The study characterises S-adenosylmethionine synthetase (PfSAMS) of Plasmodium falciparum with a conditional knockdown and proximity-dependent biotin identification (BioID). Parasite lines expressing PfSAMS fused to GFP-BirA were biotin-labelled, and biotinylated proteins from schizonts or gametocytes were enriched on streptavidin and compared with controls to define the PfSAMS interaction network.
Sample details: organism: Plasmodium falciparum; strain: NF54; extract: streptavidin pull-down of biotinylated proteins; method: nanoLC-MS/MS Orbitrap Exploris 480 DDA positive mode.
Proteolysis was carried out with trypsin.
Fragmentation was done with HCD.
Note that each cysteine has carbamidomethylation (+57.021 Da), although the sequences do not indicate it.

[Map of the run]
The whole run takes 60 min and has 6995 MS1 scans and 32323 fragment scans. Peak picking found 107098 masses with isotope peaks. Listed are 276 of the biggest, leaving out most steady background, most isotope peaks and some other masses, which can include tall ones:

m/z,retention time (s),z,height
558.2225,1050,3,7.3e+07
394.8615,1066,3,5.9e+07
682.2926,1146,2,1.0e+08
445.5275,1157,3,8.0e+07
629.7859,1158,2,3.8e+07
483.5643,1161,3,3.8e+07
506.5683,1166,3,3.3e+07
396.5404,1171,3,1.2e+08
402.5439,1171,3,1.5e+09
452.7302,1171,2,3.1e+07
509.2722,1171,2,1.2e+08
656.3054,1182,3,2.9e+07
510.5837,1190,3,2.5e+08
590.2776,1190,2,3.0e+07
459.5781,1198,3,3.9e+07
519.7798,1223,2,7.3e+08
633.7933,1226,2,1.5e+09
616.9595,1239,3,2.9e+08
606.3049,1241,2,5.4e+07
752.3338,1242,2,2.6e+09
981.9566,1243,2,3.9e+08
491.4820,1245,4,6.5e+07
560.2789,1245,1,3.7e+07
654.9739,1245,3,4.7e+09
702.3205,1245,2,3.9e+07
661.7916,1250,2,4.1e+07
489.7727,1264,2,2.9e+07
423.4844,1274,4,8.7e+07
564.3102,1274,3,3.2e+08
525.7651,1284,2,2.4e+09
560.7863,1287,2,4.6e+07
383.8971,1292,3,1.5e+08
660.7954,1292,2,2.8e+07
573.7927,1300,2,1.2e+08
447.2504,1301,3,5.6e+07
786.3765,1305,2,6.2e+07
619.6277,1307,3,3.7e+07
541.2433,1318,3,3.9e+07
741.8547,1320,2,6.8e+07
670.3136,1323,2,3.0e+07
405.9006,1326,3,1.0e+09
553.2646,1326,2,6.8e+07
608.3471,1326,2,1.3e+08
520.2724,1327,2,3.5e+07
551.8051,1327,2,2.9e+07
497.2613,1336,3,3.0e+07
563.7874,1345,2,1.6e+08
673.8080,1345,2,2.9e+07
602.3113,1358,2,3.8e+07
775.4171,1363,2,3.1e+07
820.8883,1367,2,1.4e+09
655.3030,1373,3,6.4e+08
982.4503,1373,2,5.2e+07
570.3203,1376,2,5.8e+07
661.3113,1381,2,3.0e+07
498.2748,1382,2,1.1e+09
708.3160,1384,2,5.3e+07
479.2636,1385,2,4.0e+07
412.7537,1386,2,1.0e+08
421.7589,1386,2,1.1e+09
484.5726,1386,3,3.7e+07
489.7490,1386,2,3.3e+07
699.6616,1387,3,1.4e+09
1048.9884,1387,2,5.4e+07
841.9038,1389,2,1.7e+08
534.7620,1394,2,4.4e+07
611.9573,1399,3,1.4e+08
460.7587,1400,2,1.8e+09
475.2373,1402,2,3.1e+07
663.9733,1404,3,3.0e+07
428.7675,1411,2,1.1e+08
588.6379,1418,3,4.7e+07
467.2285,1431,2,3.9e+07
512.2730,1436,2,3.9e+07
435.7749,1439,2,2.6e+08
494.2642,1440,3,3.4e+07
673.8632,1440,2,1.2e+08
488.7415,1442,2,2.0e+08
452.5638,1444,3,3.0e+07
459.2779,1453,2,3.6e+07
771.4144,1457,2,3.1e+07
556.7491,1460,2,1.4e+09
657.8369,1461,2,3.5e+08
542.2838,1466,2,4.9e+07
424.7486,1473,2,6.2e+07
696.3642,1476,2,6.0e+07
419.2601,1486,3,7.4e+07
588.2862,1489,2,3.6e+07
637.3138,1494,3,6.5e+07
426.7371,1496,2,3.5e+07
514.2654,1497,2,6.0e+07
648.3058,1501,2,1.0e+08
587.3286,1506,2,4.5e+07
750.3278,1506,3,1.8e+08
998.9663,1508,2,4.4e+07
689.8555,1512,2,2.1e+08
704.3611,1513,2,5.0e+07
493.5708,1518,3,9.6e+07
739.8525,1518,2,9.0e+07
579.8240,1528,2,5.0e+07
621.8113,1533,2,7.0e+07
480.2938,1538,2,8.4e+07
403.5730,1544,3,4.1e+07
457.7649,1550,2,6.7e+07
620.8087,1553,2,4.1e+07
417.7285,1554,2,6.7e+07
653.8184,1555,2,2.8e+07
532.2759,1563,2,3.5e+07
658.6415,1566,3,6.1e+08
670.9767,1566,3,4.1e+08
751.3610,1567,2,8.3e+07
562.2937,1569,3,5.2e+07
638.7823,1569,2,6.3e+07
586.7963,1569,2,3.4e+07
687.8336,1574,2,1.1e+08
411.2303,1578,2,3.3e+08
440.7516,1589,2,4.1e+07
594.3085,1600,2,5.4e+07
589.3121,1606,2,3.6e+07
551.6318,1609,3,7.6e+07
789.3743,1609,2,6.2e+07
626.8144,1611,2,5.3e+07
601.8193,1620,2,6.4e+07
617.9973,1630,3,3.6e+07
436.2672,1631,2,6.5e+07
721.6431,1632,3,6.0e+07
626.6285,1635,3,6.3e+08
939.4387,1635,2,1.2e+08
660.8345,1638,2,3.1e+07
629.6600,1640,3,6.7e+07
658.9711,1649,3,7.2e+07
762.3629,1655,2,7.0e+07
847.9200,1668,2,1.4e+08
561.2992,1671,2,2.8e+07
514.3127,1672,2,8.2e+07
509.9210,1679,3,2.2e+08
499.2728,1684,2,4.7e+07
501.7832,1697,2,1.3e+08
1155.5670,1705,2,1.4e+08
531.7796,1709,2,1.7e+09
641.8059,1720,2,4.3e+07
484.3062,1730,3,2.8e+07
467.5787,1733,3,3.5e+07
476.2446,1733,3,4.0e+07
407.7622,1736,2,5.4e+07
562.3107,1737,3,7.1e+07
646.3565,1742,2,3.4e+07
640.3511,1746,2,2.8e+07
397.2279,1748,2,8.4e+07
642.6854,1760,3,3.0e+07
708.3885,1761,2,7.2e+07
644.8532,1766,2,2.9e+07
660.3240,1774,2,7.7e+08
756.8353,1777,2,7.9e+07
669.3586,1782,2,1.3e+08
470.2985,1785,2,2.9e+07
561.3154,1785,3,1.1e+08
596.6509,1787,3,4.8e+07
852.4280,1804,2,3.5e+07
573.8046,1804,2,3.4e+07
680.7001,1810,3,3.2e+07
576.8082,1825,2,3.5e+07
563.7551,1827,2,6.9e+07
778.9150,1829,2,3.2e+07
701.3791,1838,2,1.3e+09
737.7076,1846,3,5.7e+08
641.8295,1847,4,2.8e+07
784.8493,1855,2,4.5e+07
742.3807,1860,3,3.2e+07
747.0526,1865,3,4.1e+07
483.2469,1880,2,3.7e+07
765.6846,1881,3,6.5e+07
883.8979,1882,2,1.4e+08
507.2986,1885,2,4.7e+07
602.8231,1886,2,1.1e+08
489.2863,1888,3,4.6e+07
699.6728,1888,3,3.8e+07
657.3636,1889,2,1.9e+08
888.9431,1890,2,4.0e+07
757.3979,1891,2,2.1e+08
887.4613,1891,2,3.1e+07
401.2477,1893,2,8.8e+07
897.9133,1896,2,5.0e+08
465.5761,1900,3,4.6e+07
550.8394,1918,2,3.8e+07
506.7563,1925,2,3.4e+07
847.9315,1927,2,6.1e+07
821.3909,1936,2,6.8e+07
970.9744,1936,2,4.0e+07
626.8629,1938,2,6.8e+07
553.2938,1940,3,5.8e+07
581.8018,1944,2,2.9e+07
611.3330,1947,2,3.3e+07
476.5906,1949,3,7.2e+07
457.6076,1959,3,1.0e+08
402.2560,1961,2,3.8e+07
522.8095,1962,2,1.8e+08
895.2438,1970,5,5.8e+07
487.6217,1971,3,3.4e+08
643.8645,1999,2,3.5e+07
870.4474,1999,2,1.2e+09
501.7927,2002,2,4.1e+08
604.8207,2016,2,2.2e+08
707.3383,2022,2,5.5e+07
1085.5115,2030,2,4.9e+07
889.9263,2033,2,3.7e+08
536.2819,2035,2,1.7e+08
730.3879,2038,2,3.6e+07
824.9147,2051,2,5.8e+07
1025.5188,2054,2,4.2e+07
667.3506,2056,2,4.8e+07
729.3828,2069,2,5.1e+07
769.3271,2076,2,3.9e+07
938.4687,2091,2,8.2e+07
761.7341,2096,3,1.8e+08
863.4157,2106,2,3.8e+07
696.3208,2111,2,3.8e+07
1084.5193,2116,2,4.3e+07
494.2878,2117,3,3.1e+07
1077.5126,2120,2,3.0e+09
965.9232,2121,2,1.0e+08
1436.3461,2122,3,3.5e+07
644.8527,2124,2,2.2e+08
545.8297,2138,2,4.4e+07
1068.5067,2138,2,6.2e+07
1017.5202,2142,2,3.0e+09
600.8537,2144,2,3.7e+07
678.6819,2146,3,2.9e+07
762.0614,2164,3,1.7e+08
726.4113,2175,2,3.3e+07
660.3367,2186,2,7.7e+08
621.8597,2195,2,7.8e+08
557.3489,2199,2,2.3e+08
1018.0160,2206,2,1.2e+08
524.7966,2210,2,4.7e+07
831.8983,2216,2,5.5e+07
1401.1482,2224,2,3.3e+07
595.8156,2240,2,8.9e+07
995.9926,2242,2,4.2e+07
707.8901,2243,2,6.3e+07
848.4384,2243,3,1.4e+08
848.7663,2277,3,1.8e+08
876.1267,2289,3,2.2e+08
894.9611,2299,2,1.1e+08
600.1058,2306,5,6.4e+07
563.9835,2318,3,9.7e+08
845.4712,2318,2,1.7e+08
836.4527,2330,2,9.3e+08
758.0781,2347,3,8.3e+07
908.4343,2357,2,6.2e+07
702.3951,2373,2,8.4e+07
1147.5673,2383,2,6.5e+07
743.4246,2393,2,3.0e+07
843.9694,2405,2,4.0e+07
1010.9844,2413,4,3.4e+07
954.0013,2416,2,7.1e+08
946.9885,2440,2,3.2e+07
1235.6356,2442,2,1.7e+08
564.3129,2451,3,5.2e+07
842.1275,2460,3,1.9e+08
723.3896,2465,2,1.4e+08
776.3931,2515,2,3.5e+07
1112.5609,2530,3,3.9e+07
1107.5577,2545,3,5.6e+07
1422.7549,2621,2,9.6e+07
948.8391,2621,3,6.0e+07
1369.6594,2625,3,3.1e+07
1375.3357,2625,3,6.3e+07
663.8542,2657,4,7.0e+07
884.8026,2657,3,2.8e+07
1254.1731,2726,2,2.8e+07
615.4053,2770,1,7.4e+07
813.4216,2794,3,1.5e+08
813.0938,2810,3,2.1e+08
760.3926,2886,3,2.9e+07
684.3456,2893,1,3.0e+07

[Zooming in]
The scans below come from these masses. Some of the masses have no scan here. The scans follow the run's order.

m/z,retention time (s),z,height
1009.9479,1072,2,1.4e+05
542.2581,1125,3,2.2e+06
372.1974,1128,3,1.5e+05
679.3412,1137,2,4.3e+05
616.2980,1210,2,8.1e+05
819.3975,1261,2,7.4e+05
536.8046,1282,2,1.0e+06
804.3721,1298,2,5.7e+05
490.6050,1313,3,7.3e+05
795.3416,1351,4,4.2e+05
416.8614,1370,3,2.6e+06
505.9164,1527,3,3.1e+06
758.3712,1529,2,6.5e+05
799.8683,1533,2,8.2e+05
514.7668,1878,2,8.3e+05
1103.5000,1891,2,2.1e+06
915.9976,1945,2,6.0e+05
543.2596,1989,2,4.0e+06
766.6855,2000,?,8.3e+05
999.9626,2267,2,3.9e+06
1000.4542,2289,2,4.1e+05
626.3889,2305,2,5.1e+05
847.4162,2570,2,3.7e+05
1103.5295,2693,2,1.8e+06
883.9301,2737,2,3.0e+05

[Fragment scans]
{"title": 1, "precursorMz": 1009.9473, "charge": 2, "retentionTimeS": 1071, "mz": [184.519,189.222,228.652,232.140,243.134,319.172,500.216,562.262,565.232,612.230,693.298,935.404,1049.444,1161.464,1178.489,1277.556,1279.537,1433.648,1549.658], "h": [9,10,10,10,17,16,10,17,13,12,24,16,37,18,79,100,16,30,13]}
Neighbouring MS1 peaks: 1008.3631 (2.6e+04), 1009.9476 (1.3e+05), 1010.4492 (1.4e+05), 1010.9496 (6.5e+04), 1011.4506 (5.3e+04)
Leading candidate: IENNDGVVENNQMNESGR (99%)
What each peak is: y2 at 232.14 | b2 at 243.13 | y3 at 319.17 | y5 at 562.26 | y6 at 693.30 | y8 at 935.40 | y9 at 1049.44 | y10-NH3 at 1161.46 | y10 at 1178.49 | y11 at 1277.56 | y13 at 1433.65

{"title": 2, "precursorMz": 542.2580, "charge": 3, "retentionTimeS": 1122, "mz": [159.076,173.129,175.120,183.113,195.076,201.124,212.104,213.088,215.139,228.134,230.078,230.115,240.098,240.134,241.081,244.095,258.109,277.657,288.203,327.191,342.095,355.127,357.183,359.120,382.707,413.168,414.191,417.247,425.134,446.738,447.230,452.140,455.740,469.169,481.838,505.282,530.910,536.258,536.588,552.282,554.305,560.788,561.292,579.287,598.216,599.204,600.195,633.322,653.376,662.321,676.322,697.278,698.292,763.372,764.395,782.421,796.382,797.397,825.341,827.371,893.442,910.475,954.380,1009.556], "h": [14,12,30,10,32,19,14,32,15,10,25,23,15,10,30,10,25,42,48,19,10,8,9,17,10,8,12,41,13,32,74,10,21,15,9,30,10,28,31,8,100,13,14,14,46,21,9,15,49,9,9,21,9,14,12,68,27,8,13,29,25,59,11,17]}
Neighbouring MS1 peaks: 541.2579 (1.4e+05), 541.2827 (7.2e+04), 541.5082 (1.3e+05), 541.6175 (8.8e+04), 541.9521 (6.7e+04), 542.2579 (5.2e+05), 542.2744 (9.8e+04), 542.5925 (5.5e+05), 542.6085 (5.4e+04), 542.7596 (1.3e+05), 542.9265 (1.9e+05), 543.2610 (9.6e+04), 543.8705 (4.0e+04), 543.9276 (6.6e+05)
Leading candidate: QEDNEVQEVHEIR (99%)
What each peak is: y1 at 175.12 | int VQ at 228.13 | int DN at 230.08 | a2 at 230.12 | b2-H2O at 240.10 | b2-NH3 at 241.08 | int NE at 244.10 | b2 at 258.11 | y4^2 at 277.66 | y2 at 288.20 | y5^2 at 327.19 | b3-H2O at 355.13 | int EDN at 359.12 | y6-H2O^2 at 382.71 | y3 at 417.25 | y7-H2O^2 at 446.74 | y7-NH3^2 at 447.23 | y7^2 at 455.74 | b4-H2O at 469.17 | y8^2 at 505.28 | parent-H2O^3 at 536.26 | parent-NH3^3 at 536.59 | y4 at 554.31 | y9-H2O^2 at 560.79 | y9-NH3^2 at 561.29 | b5-H2O at 598.22 | y5 at 653.38 | b6-H2O at 697.28 | y6 at 782.42 | b7-H2O at 825.34 | y7-NH3 at 893.44 | y7 at 910.48 | b8-H2O at 954.38 | y8 at 1009.56

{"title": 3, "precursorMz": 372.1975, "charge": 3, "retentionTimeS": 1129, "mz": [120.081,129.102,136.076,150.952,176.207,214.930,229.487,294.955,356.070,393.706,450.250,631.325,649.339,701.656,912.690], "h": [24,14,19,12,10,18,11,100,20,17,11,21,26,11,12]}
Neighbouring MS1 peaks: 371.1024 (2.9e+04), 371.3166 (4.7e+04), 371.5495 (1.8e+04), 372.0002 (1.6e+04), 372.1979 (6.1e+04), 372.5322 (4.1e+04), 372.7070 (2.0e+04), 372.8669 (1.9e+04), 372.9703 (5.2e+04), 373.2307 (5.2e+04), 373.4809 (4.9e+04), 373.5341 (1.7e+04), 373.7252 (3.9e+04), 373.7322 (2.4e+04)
Leading candidate: SQLHFNNVR (90%)
What each peak is: imm F at 120.08 | y6^2 at 393.71 | y7^2 at 450.25 | y5 at 649.34

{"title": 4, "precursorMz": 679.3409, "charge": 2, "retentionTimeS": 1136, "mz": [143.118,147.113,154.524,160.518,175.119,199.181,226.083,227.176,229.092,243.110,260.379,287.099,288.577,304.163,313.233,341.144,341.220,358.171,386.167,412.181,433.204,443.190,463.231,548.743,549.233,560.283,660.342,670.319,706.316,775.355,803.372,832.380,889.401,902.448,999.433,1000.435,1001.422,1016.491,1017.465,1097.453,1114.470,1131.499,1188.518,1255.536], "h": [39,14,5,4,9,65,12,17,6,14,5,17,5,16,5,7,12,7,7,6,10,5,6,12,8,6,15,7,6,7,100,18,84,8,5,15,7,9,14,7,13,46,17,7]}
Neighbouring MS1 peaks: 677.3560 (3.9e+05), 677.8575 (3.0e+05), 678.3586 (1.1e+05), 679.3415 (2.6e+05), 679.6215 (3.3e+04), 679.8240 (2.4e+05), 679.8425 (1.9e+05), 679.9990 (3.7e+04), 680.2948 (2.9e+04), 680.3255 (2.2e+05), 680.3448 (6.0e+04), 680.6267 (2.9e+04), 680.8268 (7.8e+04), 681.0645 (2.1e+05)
Leading candidate: LINQGGDNLEER (99%)
What each peak is: y1 at 175.12 | a2 at 199.18 | b2 at 227.18 | int NQ at 243.11 | int GDN at 287.10 | y2 at 304.16 | b3 at 341.22 | y3 at 433.20 | y5 at 660.34 | y6 at 775.36 | y7 at 832.38 | y8 at 889.40 | y9-H2O at 999.43 | y9-NH3 at 1000.44 | y9 at 1017.47 | y10-NH3 at 1114.47 | y10 at 1131.50

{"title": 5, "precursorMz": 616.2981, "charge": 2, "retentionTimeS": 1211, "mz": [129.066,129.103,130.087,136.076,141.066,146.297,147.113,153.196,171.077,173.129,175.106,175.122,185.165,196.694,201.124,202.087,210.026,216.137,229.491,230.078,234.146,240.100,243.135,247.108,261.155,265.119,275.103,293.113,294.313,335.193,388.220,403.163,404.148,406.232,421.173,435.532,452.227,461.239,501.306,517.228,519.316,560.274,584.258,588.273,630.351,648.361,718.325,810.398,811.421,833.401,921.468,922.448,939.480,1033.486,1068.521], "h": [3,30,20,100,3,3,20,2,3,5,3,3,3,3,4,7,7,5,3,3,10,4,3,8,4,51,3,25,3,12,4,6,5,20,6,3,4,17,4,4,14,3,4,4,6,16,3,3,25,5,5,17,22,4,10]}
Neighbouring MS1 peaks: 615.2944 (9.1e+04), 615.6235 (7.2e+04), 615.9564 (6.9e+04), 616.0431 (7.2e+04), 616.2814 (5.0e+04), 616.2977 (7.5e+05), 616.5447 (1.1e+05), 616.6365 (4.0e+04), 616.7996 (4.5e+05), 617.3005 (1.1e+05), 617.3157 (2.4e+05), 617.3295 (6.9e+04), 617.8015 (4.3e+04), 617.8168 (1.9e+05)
Leading candidate: YEQYELATSK (99%)
What each peak is: y1-H2O at 129.10 | y1-NH3 at 130.09 | imm Y at 136.08 | y1 at 147.11 | y2-H2O at 216.14 | y2 at 234.15 | int EL at 243.14 | a2 at 265.12 | b2-H2O at 275.10 | b2 at 293.11 | y3 at 335.19 | y4-H2O at 388.22 | b3-H2O at 403.16 | b3-NH3 at 404.15 | y4 at 406.23 | b3 at 421.17 | y8-H2O^2 at 461.24 | y5-H2O at 501.31 | y5 at 519.32 | y6-H2O at 630.35 | y6 at 648.36 | y7 at 811.42 | y8-H2O at 921.47 | y8-NH3 at 922.45 | y8 at 939.48 | y9 at 1068.52

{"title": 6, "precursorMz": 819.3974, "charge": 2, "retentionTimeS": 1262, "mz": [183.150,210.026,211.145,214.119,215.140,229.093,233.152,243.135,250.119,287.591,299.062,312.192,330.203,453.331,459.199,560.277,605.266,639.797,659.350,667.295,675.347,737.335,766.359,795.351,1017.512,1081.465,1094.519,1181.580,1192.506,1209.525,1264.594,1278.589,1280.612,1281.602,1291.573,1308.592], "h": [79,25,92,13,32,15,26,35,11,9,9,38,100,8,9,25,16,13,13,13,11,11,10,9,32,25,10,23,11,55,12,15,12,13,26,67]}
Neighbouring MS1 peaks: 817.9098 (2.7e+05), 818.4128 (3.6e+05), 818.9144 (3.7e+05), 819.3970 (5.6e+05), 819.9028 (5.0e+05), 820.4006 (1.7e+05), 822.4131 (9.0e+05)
Leading candidate: NNSVQGHNTEQVPLT (90%)
What each peak is: int PL-CO at 183.15 | int PL at 211.15 | y2-H2O at 215.14 | b2 at 229.09 | y2 at 233.15 | y3-H2O at 312.19 | y3 at 330.20 | b11^2 at 605.27 | b7 at 737.34 | b10 at 1081.47 | b11-NH3 at 1192.51 | b11 at 1209.53 | b12-NH3 at 1291.57 | b12 at 1308.59

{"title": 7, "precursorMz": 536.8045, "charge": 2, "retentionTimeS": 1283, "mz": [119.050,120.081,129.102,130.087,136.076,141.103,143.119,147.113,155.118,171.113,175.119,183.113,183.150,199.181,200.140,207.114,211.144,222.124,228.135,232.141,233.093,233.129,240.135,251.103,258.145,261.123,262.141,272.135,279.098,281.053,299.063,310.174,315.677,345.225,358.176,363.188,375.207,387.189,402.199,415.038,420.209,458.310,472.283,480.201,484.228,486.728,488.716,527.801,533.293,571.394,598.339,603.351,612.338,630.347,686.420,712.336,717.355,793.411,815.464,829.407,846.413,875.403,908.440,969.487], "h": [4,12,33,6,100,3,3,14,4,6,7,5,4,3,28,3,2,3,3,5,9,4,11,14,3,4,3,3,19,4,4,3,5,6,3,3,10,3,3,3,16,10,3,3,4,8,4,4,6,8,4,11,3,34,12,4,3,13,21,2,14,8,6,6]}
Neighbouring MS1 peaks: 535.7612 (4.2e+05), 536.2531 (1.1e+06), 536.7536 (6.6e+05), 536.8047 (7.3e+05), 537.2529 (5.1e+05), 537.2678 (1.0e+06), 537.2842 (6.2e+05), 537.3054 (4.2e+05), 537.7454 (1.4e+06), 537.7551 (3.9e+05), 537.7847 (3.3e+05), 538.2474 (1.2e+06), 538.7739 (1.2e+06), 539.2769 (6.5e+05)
Leading candidate: EKEDIILGR (99%)
What each peak is: y1 at 175.12 | y2 at 232.14 | b2-H2O at 240.14 | b2 at 258.15 | y3 at 345.23 | b3 at 387.19 | y4 at 458.31 | y8^2 at 472.28 | parent-H2O^2 at 527.80 | y5 at 571.39 | y6 at 686.42 | y7 at 815.46

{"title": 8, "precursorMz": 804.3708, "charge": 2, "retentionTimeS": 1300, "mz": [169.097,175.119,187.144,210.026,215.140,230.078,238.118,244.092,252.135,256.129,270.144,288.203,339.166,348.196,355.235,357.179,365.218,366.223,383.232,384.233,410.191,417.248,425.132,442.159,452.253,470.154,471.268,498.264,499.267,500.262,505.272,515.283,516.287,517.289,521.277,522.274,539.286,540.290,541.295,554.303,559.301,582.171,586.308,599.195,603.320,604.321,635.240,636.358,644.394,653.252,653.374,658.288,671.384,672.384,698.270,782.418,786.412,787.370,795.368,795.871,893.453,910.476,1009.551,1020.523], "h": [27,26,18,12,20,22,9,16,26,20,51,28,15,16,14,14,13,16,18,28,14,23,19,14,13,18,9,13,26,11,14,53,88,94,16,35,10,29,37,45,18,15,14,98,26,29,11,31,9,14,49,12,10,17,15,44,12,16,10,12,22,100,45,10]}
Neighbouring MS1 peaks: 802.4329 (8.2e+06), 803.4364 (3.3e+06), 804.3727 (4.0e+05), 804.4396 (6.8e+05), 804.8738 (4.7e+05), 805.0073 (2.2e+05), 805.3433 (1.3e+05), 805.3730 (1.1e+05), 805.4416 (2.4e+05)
Compared with scan 2, this peptide measures about 17.03 Da lighter. Shared peaks include scan 2's y2, y3, y4, y5, y6, y7, y8 and y8^2.
Leading candidate: [Gln->pyro-Glu]-QEDNEVQEVHEIR (99%)
What each peak is: y1 at 175.12 | y2 at 288.20 | int EVQ-H2O at 339.17 | int EVQ at 357.18 | y3 at 417.25 | a4 at 442.16 | b4 at 470.15 | y8^2 at 505.27 | y4 at 554.30 | b5-NH3 at 582.17 | b5 at 599.20 | y5 at 653.37 | b6 at 698.27 | y6 at 782.42 | parent-H2O^2 at 795.37 | parent-H2O^2 isotope at 795.87 | y7-NH3 at 893.45 | y7 at 910.48 | y8 at 1009.55

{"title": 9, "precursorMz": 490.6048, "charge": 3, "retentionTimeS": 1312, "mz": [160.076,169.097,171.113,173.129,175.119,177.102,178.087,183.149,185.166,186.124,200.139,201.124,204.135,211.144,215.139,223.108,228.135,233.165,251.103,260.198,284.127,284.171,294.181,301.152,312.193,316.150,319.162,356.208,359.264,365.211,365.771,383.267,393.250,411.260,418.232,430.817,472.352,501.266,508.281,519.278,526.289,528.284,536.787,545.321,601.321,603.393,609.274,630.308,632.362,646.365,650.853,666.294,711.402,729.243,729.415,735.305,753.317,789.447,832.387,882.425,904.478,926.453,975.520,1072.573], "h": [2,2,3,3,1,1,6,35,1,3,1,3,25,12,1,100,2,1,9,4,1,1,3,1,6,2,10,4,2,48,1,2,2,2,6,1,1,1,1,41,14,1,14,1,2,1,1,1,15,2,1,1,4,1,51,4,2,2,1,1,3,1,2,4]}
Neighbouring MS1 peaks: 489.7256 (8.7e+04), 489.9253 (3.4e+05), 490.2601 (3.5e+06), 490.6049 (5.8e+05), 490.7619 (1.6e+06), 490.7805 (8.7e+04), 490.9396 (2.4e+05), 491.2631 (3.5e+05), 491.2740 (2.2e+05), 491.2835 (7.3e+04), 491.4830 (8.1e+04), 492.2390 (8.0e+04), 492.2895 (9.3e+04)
Leading candidate: GIGGIPADADKNTIK (90%)
What each peak is: b2 at 171.11 | a3 at 200.14 | b3 at 228.14 | y2 at 260.20 | y10-NH3^2 at 528.28 | y10^2 at 536.79 | y5 at 603.39 | y7 at 789.45 | y8 at 904.48 | y9 at 975.52 | y10 at 1072.57

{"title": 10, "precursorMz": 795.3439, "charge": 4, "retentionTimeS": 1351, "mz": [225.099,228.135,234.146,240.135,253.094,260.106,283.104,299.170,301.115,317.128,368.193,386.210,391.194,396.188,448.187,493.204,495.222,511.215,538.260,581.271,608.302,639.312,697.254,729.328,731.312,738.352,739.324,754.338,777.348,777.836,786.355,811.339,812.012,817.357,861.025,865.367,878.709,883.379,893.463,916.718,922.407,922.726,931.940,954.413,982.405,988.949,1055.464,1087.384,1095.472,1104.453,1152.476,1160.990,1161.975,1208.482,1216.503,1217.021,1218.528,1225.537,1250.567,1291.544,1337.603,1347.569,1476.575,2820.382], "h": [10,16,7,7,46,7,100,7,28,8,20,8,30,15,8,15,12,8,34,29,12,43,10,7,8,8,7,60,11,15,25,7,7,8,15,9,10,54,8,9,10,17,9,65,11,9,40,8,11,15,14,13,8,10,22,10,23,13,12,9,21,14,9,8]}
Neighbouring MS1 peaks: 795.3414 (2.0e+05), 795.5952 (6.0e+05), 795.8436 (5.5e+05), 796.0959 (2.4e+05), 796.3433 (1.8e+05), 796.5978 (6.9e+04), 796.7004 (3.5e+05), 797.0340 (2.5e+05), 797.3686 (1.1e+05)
Leading candidate: EGNLNAMQNDDDKEKEEYTAEDTFSER (90%)
What each peak is: int NL at 228.14 | int MQ at 260.11 | b3-H2O at 283.10 | int LNA at 299.17 | b3 at 301.12 | int NAM at 317.13 | y3 at 391.19 | b4-H2O at 396.19 | b5-NH3 at 511.22 | y4 at 538.26 | b6-H2O at 581.27 | y5 at 639.31 | y6 at 754.34 | y7-H2O at 865.37 | y7 at 883.38 | y8 at 954.41 | y16^2 at 988.95 | y9 at 1055.46 | b19-NH3^2 at 1104.45 | y19-NH3^2 at 1152.48 | y19^2 at 1160.99 | y20-NH3^2 at 1216.50 | y10 at 1218.53 | y11 at 1347.57

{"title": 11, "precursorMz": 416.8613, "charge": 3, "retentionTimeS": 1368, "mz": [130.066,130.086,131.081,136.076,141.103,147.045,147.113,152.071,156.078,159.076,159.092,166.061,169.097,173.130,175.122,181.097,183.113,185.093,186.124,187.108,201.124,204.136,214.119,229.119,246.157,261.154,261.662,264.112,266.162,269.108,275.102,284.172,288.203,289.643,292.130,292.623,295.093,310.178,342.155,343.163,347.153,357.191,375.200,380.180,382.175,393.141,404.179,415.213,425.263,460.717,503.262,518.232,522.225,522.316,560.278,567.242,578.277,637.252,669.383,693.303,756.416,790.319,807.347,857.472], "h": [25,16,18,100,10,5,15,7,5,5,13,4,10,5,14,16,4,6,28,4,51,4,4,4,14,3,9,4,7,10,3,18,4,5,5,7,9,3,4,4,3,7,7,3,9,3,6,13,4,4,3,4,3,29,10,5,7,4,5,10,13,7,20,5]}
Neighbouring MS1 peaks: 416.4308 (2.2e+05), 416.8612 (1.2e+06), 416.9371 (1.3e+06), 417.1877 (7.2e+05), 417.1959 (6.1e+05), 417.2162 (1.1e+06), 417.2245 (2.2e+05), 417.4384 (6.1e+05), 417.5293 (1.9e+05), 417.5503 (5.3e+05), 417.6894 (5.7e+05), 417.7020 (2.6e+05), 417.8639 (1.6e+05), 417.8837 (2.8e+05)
Leading candidate: NVDINDYMHK (99%)
What each peak is: y1-NH3 at 130.09 | imm Y at 136.08 | y1 at 147.11 | a2 at 186.12 | b2 at 214.12 | y2-H2O at 266.16 | y2 at 284.17 | y4^2 at 289.64 | int DIN at 343.16 | y5^2 at 347.15 | int NDY at 393.14 | y6^2 at 404.18 | y3 at 415.21 | y7^2 at 460.72 | y8^2 at 518.23 | y4 at 578.28 | y5 at 693.30 | y6-NH3 at 790.32 | y6 at 807.35

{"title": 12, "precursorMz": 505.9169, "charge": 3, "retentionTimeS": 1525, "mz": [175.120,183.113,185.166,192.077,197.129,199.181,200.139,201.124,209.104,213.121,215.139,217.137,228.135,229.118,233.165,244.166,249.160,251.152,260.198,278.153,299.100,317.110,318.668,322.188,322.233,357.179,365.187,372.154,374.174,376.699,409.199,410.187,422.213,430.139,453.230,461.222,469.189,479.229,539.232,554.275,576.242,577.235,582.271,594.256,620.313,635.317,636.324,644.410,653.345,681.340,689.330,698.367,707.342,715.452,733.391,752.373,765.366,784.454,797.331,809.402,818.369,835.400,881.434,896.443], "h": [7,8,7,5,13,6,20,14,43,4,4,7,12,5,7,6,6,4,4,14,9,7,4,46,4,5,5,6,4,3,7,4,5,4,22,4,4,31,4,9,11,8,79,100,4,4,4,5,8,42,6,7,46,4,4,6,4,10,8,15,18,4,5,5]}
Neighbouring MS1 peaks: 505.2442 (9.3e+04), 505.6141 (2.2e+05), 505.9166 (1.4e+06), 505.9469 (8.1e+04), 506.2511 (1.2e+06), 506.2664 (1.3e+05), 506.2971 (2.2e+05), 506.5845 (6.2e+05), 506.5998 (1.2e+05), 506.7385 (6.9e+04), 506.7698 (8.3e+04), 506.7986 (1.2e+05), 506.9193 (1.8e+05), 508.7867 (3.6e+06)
Leading candidate: AHIMEVQIN[Deamidated]GGSMK (99%)
What each peak is: int VQ-CO at 200.14 | int EV-CO at 201.12 | b2 at 209.10 | int VQ at 228.14 | int EV at 229.12 | int HI at 251.15 | y2 at 278.15 | int N[Deamidated]GGS at 317.11 | b3 at 322.19 | int EVQ at 357.18 | y3 at 365.19 | int IME at 374.17 | y8-H2O^2 at 409.20 | b4 at 453.23 | y5-H2O at 461.22 | y5 at 479.23 | a5 at 554.28 | y6-H2O at 576.24 | y6-NH3 at 577.24 | b5 at 582.27 | y6 at 594.26 | a6 at 653.35 | b6 at 681.34 | y7-H2O at 689.33 | y7 at 707.34 | b7 at 809.40 | y8-NH3 at 818.37 | y8 at 835.40

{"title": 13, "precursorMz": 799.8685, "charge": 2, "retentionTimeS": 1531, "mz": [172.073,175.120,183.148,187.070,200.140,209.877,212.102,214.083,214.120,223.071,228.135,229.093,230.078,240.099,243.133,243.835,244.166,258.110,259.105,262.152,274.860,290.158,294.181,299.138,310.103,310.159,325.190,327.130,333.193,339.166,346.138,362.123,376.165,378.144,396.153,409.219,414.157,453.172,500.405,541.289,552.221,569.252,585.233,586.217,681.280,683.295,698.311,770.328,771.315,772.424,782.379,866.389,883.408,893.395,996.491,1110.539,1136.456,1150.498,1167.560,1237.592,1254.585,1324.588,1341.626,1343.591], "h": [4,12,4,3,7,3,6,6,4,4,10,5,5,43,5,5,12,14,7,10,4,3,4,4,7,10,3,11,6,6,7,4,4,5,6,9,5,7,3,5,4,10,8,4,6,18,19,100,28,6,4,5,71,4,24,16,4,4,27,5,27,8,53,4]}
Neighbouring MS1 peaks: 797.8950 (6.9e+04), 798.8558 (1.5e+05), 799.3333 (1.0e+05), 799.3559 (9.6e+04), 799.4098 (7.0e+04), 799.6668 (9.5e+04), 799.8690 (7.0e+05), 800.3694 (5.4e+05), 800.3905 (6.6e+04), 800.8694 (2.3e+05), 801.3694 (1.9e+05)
Leading candidate: EQSSGNLISNCFSR (99%)
What each peak is: int GN at 172.07 | y1 at 175.12 | int NL-CO at 200.14 | int NL at 228.14 | b2-H2O at 240.10 | b2 at 258.11 | int SGN at 259.11 | y2 at 262.15 | b3-H2O at 327.13 | int SSGN at 346.14 | y3 at 409.22 | y4-NH3 at 552.22 | y4 at 569.25 | b6-H2O at 585.23 | b6-NH3 at 586.22 | y5 at 683.30 | b7-H2O at 698.31 | y6 at 770.33 | y7-NH3 at 866.39 | y7 at 883.41 | y8 at 996.49 | y9 at 1110.54 | y10 at 1167.56 | y11 at 1254.59 | y12-NH3 at 1324.59 | y12 at 1341.63

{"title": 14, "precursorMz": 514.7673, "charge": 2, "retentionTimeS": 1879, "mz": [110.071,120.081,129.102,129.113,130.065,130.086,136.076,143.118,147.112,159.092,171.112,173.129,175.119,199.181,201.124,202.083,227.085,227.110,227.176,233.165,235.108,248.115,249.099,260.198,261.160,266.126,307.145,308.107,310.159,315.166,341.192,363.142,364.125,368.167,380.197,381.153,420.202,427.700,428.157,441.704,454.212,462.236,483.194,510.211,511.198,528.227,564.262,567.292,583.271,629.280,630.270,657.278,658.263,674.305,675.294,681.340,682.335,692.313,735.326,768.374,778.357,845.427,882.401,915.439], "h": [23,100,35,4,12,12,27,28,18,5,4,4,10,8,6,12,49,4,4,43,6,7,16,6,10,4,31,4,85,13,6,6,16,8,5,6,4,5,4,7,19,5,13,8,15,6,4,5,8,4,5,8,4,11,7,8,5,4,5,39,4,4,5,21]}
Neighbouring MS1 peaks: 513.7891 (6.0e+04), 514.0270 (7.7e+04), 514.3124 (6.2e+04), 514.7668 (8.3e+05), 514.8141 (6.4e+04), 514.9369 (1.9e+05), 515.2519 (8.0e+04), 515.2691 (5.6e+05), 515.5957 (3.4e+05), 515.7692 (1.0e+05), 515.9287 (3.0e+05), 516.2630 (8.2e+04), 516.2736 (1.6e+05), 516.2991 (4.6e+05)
Leading candidate: IFSNLFCK (99%)
What each peak is: imm F at 120.08 | y1-H2O at 129.10 | y1-NH3 at 130.09 | y1 at 147.11 | a2 at 233.17 | b2 at 261.16 | y2 at 307.15 | int SNL at 315.17 | y3 at 454.21 | b4 at 462.24 | y4 at 567.29 | y5 at 681.34 | y6 at 768.37 | y7 at 915.44

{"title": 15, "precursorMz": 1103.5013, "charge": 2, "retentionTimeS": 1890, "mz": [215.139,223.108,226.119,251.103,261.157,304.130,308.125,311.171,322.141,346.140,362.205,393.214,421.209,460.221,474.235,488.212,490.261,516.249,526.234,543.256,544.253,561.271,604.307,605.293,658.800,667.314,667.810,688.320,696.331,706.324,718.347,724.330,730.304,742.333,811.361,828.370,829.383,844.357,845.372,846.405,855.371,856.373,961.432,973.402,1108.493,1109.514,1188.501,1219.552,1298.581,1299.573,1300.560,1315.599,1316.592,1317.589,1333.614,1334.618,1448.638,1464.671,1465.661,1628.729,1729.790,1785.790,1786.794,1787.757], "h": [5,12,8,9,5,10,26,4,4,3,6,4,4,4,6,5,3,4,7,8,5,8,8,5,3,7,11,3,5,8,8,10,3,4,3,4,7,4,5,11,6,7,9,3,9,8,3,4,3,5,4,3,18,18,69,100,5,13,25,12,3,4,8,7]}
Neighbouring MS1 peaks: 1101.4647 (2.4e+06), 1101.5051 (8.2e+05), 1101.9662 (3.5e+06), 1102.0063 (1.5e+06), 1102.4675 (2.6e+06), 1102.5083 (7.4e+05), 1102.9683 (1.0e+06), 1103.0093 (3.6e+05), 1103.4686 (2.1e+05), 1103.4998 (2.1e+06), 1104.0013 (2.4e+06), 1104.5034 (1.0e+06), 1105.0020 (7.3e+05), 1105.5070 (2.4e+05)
Leading candidate: SYGLGTYMPQFDQNNQTNK (99%)
What each peak is: a2 at 223.11 | int PQ at 226.12 | b2 at 251.10 | y2 at 261.16 | int GTY-H2O at 304.13 | b3 at 308.13 | int GTY at 322.14 | y3 at 362.21 | a4 at 393.21 | b4 at 421.21 | b5-H2O at 460.22 | int PQFD at 488.21 | y4 at 490.26 | b6-H2O at 561.27 | y5 at 604.31 | y11-NH3^2 at 658.80 | y11^2 at 667.31 | y11^2 isotope at 667.81 | y6 at 718.35 | b7-H2O at 724.33 | b7 at 742.33 | y7-NH3 at 829.38 | y7 at 846.41 | b8-H2O at 855.37 | y14-NH3^2 at 856.37 | y8 at 961.43 | y9 at 1108.49 | y10-NH3 at 1219.55 | y11-H2O at 1315.60 | y11-NH3 at 1316.59 | y11-NH3 isotope at 1317.59 | y11 at 1333.61 | y11 isotope at 1334.62 | y12 at 1464.67 | y15 at 1785.79 | y15 isotope at 1786.79

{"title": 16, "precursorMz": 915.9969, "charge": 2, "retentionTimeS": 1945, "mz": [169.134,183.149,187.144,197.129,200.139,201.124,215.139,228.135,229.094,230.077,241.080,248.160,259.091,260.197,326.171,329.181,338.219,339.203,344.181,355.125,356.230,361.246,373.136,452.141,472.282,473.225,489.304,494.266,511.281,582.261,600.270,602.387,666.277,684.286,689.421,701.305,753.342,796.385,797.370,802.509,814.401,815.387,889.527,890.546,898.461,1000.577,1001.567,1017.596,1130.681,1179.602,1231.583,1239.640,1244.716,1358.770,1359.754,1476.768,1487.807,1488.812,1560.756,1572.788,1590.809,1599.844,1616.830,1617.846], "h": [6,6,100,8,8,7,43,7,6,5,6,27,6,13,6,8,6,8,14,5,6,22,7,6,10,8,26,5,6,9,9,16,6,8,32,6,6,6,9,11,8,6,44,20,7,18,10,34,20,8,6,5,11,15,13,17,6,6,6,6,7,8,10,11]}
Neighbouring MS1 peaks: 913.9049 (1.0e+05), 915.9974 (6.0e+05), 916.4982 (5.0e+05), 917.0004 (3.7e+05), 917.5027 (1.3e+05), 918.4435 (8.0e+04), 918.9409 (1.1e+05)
Leading candidate: TIEENNLQSLSIQITK (99%)
What each peak is: a2 at 187.14 | b2-H2O at 197.13 | int NL-CO at 200.14 | int SL at 201.12 | b2 at 215.14 | int NL at 228.14 | int NN at 229.09 | int EE-H2O at 241.08 | y2 at 248.16 | int EE at 259.09 | b3-H2O at 326.17 | int LQS at 329.18 | b3 at 344.18 | int EEN-H2O at 355.13 | y3 at 361.25 | int EEN at 373.14 | y4-NH3 at 472.28 | b4 at 473.23 | y4 at 489.30 | y5 at 602.39 | b6-NH3 at 684.29 | y6 at 689.42 | b6 at 701.31 | b7-H2O at 796.39 | b7-NH3 at 797.37 | y7 at 802.51 | b7 at 814.40 | y8 at 889.53 | y9-NH3 at 1000.58 | y9 at 1017.60 | y10 at 1130.68 | y11 at 1244.72 | y12 at 1358.77 | y13 at 1487.81 | y13 isotope at 1488.81 | y14-NH3 at 1599.84 | y14 at 1616.83 | y14 isotope at 1617.85

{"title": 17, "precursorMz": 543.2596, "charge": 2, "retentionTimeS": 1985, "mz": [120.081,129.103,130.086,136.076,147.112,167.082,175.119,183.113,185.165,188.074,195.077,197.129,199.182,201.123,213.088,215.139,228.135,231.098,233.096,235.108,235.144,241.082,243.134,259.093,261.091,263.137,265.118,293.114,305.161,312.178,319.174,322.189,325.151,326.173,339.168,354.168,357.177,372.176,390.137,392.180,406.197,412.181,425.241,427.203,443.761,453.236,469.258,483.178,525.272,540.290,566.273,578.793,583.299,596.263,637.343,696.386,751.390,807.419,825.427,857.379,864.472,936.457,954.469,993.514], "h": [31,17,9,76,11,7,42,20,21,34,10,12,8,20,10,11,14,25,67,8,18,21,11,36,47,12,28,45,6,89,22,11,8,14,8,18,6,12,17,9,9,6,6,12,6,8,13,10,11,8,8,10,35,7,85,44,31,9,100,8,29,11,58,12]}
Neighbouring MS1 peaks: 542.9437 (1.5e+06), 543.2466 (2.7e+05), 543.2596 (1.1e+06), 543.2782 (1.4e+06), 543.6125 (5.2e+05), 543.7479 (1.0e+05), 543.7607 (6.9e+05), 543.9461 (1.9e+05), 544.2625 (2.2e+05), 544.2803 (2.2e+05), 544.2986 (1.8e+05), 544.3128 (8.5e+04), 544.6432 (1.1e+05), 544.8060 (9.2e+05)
Leading candidate: MEELNFFR (99%)
What each peak is: imm F at 120.08 | y1 at 175.12 | a2 at 233.10 | b2 at 261.09 | y2-NH3 at 305.16 | y2 at 322.19 | int ELN-H2O at 339.17 | int ELN at 357.18 | b3 at 390.14 | y3 at 469.26 | y4-NH3 at 566.27 | y4 at 583.30 | y5 at 696.39 | y6-H2O at 807.42 | y6 at 825.43 | y7-H2O at 936.46 | y7 at 954.47
Looks chimeric with: EELVYELNPLDHR [z=3] - b2 at 259.09 | y2 at 312.18 | b3 at 372.18 | y3 at 427.20 | y4 at 540.29 | y5 at 637.34 | y6 at 751.39 | y7 at 864.47 | y8 at 993.51

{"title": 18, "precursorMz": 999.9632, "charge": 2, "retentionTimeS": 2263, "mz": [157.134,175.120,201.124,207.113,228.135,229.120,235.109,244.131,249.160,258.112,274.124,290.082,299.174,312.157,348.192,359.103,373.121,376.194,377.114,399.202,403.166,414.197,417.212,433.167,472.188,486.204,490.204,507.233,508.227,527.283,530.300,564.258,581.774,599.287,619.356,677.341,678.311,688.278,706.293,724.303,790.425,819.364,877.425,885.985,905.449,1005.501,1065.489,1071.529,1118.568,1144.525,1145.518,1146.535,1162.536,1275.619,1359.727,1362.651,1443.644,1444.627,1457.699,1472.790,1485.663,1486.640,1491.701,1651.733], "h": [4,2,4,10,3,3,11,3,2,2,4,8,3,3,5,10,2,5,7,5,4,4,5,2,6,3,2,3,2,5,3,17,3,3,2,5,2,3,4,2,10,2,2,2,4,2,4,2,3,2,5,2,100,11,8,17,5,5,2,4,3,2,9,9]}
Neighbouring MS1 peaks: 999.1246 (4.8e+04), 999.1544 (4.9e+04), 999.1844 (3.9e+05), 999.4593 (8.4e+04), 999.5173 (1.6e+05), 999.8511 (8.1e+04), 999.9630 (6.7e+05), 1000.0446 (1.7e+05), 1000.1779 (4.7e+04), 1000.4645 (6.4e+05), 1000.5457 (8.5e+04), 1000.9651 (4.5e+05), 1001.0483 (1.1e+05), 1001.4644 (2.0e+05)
Leading candidate: SFICESLPCDLIGMNSR (99%)
What each peak is: y1 at 175.12 | int SL at 201.12 | a2 at 207.11 | b2 at 235.11 | int IC at 274.12 | int CE at 290.08 | b3 at 348.19 | int CES-H2O at 359.10 | int PCD at 373.12 | y3 at 376.19 | int CES at 377.11 | int ICE at 403.17 | int LPCD at 486.20 | b4-H2O at 490.20 | y4 at 507.23 | b4 at 508.23 | y5 at 564.26 | y10^2 at 581.77 | int PCDLI at 599.29 | y6 at 677.34 | b6-H2O at 706.29 | b6 at 724.30 | y7 at 790.43 | b7-H2O at 819.36 | y8 at 905.45 | y9 at 1065.49 | y10-H2O at 1144.53 | y10-NH3 at 1145.52 | y10 at 1162.54 | y11 at 1275.62 | y12 at 1362.65 | y13 at 1491.70 | y14 at 1651.73
Looks chimeric with: DIANLILQLQEEKENTK [z=2] - b2 at 229.12 | b4 at 414.20 | b5 at 527.28 | y7 at 877.43 | y9 at 1118.57 | y12 at 1472.79

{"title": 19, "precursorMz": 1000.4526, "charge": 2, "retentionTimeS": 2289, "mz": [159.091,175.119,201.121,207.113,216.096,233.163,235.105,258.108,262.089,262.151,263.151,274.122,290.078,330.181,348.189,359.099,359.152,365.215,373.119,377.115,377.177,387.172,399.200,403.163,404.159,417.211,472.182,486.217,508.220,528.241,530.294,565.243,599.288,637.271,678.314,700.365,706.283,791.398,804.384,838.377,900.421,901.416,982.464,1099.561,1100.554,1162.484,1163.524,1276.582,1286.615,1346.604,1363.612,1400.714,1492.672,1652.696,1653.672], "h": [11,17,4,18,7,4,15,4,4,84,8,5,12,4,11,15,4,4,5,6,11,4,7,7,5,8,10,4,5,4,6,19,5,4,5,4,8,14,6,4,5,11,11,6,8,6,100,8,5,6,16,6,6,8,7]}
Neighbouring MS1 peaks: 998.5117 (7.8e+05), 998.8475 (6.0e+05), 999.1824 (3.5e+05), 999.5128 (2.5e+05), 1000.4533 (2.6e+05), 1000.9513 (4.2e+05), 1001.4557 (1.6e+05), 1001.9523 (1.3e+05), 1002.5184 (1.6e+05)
Relative to scan 18, this peptide measures about 0.98 Da heavier. Recurring here: scan 18's b2, b3, b4 and y1. Moved by the same mass: scan 18's y3 to 377.18, y5 to 565.24, y6 to 678.31, y7 to 791.40, y10 to 1163.52.
Leading candidate: SFICESLPCDLIGMN[Deamidated]SR (99%)
What each peak is: y1 at 175.12 | int SL at 201.12 | a2 at 207.11 | b2 at 235.11 | y2 at 262.15 | int IC at 274.12 | int CE at 290.08 | b3-H2O at 330.18 | b3 at 348.19 | y3 at 377.18 | int ICE at 403.16 | b4 at 508.22 | y5 at 565.24 | b5 at 637.27 | y6 at 678.31 | b6-H2O at 706.28 | y7 at 791.40 | y10 at 1163.52 | y11 at 1276.58 | y12-NH3 at 1346.60 | y12 at 1363.61 | b13 at 1492.67 | y14 at 1652.70

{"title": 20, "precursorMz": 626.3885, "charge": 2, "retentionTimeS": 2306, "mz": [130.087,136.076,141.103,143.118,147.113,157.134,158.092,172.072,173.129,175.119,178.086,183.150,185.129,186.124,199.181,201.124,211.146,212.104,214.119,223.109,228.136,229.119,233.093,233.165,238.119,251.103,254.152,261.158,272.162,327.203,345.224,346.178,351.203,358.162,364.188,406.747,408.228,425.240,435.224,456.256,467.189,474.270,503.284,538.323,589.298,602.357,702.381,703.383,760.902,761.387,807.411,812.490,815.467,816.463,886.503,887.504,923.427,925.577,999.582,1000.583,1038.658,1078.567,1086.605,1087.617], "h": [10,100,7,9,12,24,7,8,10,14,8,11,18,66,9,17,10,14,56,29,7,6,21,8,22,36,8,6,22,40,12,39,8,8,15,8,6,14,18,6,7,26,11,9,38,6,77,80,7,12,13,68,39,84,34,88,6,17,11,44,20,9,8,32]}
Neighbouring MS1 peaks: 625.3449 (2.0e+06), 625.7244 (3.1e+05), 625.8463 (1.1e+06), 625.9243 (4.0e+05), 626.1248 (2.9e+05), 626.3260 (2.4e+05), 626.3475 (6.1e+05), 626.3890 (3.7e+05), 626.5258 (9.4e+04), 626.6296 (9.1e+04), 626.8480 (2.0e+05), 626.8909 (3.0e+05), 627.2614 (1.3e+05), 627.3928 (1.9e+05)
Leading candidate: NVLLPIVDLQK (99%)
What each peak is: y1-NH3 at 130.09 | y1 at 147.11 | a2 at 186.12 | b2 at 214.12 | b3 at 327.20 | y7^2 at 406.75 | int PIVD at 425.24 | y4 at 503.28 | int PIVDL at 538.32 | y5 at 602.36 | y7 at 812.49 | y8 at 925.58 | y9 at 1038.66
Looks chimeric with: YSLAILDELGR [z=2] - y1 at 175.12 | b2 at 251.10 | y3 at 345.22 | b3 at 364.19 | b4 at 435.22 | y4 at 474.27 | y5 at 589.30 | y6 at 702.38 | y7 at 815.47 | y8 at 886.50 | y9 at 999.58

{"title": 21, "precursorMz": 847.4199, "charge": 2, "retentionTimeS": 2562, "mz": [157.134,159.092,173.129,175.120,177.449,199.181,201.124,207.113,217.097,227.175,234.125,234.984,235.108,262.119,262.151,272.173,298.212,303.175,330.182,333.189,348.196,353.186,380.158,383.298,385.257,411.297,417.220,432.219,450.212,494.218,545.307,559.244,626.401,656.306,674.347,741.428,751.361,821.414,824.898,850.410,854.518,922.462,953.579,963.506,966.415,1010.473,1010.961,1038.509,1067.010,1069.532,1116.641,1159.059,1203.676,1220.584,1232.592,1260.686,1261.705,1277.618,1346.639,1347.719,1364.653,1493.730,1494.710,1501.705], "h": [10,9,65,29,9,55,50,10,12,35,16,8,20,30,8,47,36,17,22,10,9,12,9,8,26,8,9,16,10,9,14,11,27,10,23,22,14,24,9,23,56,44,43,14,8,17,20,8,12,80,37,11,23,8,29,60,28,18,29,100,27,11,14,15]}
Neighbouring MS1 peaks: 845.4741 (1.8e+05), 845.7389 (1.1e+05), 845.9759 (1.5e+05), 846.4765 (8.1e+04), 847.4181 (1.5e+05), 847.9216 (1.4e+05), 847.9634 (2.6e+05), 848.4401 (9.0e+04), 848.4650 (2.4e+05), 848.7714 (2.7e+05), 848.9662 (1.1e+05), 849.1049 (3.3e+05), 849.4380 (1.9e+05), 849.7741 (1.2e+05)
Leading candidate: SLFNYFTFEIEQR (99%)
What each peak is: a2 at 173.13 | y1 at 175.12 | b2 at 201.12 | y2 at 303.18 | b3-H2O at 330.18 | b3 at 348.20 | y3 at 432.22 | y4 at 545.31 | y5 at 674.35 | y6 at 821.41 | y7 at 922.46 | y8 at 1069.53 | y9 at 1232.59 | y10 at 1346.64 | y11 at 1493.73 | b12-H2O at 1501.71

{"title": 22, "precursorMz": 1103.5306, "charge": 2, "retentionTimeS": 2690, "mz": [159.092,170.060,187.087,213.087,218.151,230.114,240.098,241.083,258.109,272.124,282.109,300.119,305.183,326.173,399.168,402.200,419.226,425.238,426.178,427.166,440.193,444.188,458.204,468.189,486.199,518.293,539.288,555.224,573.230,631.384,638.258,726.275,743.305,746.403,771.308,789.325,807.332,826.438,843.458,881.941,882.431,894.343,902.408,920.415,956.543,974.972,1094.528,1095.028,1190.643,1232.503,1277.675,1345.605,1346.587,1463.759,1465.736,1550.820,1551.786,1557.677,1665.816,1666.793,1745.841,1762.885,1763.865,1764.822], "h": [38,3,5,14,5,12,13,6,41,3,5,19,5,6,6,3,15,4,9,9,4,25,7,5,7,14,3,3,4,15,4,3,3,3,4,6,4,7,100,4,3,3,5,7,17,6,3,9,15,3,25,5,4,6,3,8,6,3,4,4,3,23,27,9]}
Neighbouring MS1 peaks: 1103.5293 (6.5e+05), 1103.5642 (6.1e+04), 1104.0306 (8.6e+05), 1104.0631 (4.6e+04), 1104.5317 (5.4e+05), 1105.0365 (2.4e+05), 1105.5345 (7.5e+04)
Leading candidate: QEWPDSWSSFIPDIVNSAK (99%)
What each peak is: imm W at 159.09 | int PD at 213.09 | y2 at 218.15 | a2 at 230.11 | b2-H2O at 240.10 | b2-NH3 at 241.08 | b2 at 258.11 | int PDS-H2O at 282.11 | int PDS at 300.12 | y3 at 305.18 | int IPD at 326.17 | int WPD at 399.17 | y4-NH3 at 402.20 | y4 at 419.23 | int PDIV at 425.24 | b3-H2O at 426.18 | b3-NH3 at 427.17 | b3 at 444.19 | int WPDS at 486.20 | y5 at 518.29 | int PDSWS at 573.23 | y6 at 631.38 | b5-H2O at 638.26 | b6-NH3 at 726.28 | b6 at 743.31 | y7 at 746.40 | y8-NH3 at 826.44 | y8 at 843.46 | y16^2 at 881.94 | y9 at 956.54 | y17^2 at 974.97 | parent-H2O^2 at 1094.53 | parent-NH3^2 at 1095.03 | y11 at 1190.64 | b10-H2O at 1232.50 | y12 at 1277.68 | b11-H2O at 1345.61 | b11-NH3 at 1346.59 | y13 at 1463.76 | b13-H2O at 1557.68 | y15 at 1665.82 | y16-NH3 at 1745.84 | y16 at 1762.89

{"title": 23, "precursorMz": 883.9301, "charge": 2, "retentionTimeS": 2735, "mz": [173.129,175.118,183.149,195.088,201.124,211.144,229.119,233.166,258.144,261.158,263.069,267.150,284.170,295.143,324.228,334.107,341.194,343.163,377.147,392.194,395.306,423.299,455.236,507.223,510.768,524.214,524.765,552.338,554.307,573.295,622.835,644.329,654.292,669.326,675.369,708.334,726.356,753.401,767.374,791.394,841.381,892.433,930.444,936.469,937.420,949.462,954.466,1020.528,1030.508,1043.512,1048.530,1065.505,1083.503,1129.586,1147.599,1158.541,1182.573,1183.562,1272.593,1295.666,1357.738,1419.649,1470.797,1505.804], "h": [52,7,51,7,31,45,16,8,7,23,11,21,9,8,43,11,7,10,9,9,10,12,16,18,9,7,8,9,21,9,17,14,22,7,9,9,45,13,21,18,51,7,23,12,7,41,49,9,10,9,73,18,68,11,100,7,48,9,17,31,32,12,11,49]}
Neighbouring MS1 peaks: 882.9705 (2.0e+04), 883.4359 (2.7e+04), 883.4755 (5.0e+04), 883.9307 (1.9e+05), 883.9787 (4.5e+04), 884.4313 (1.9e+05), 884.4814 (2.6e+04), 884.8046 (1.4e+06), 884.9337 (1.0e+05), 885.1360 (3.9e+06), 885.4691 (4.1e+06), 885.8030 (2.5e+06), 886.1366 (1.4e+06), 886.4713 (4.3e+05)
Leading candidate: SLFFNDLYLFDMNK (99%)
What each peak is: a2 at 173.13 | b2 at 201.12 | y2 at 261.16 | y3 at 392.19 | y4 at 507.22 | y5 at 654.29 | y6 at 767.37 | y7 at 930.44 | y8 at 1043.51 | y9 at 1158.54 | y10 at 1272.59 | y11 at 1419.65
Looks chimeric with: SKGEELFTGVVPILVELDGDVNGHK [z=3] - y2 at 284.17 | y3 at 341.19 | y4 at 455.24 | y5 at 554.31 | b6 at 644.33 | y7 at 726.36 | b7 at 791.39 | y8 at 841.38 | b9 at 949.46 | y9 at 954.47 | b10 at 1048.53 | y10 at 1083.50 | b11 at 1147.60 | y11 at 1182.57 | y12 at 1295.67 | b13 at 1357.74 | y14 at 1505.80

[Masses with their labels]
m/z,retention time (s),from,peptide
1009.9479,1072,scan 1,IENNDGVVENNQMNESGR
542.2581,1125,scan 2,QEDNEVQEVHEIR
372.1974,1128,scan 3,SQLHFNNVR
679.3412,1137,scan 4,LINQGGDNLEER
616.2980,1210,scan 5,YEQYELATSK
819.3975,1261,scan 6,NNSVQGHNTEQVPLT
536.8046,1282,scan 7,EKEDIILGR
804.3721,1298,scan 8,[Gln->pyro-Glu]-QEDNEVQEVHEIR
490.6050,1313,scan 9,GIGGIPADADKNTIK
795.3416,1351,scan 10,EGNLNAMQNDDDKEKEEYTAEDTFSER
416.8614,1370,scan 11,NVDINDYMHK
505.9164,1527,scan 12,AHIMEVQIN[Deamidated]GGSMK
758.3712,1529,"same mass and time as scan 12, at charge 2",AHIMEVQIN[Deamidated]GGSMK
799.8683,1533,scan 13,EQSSGNLISNCFSR
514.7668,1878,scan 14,IFSNLFCK
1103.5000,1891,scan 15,SYGLGTYMPQFDQNNQTNK
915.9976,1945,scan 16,TIEENNLQSLSIQITK
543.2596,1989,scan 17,MEELNFFR
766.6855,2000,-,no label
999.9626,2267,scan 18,SFICESLPCDLIGMNSR
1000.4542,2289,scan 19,SFICESLPCDLIGMN[Deamidated]SR
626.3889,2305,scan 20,NVLLPIVDLQK
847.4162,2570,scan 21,SLFNYFTFEIEQR
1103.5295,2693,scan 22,QEWPDSWSSFIPDIVNSAK
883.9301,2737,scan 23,SLFFNDLYLFDMNK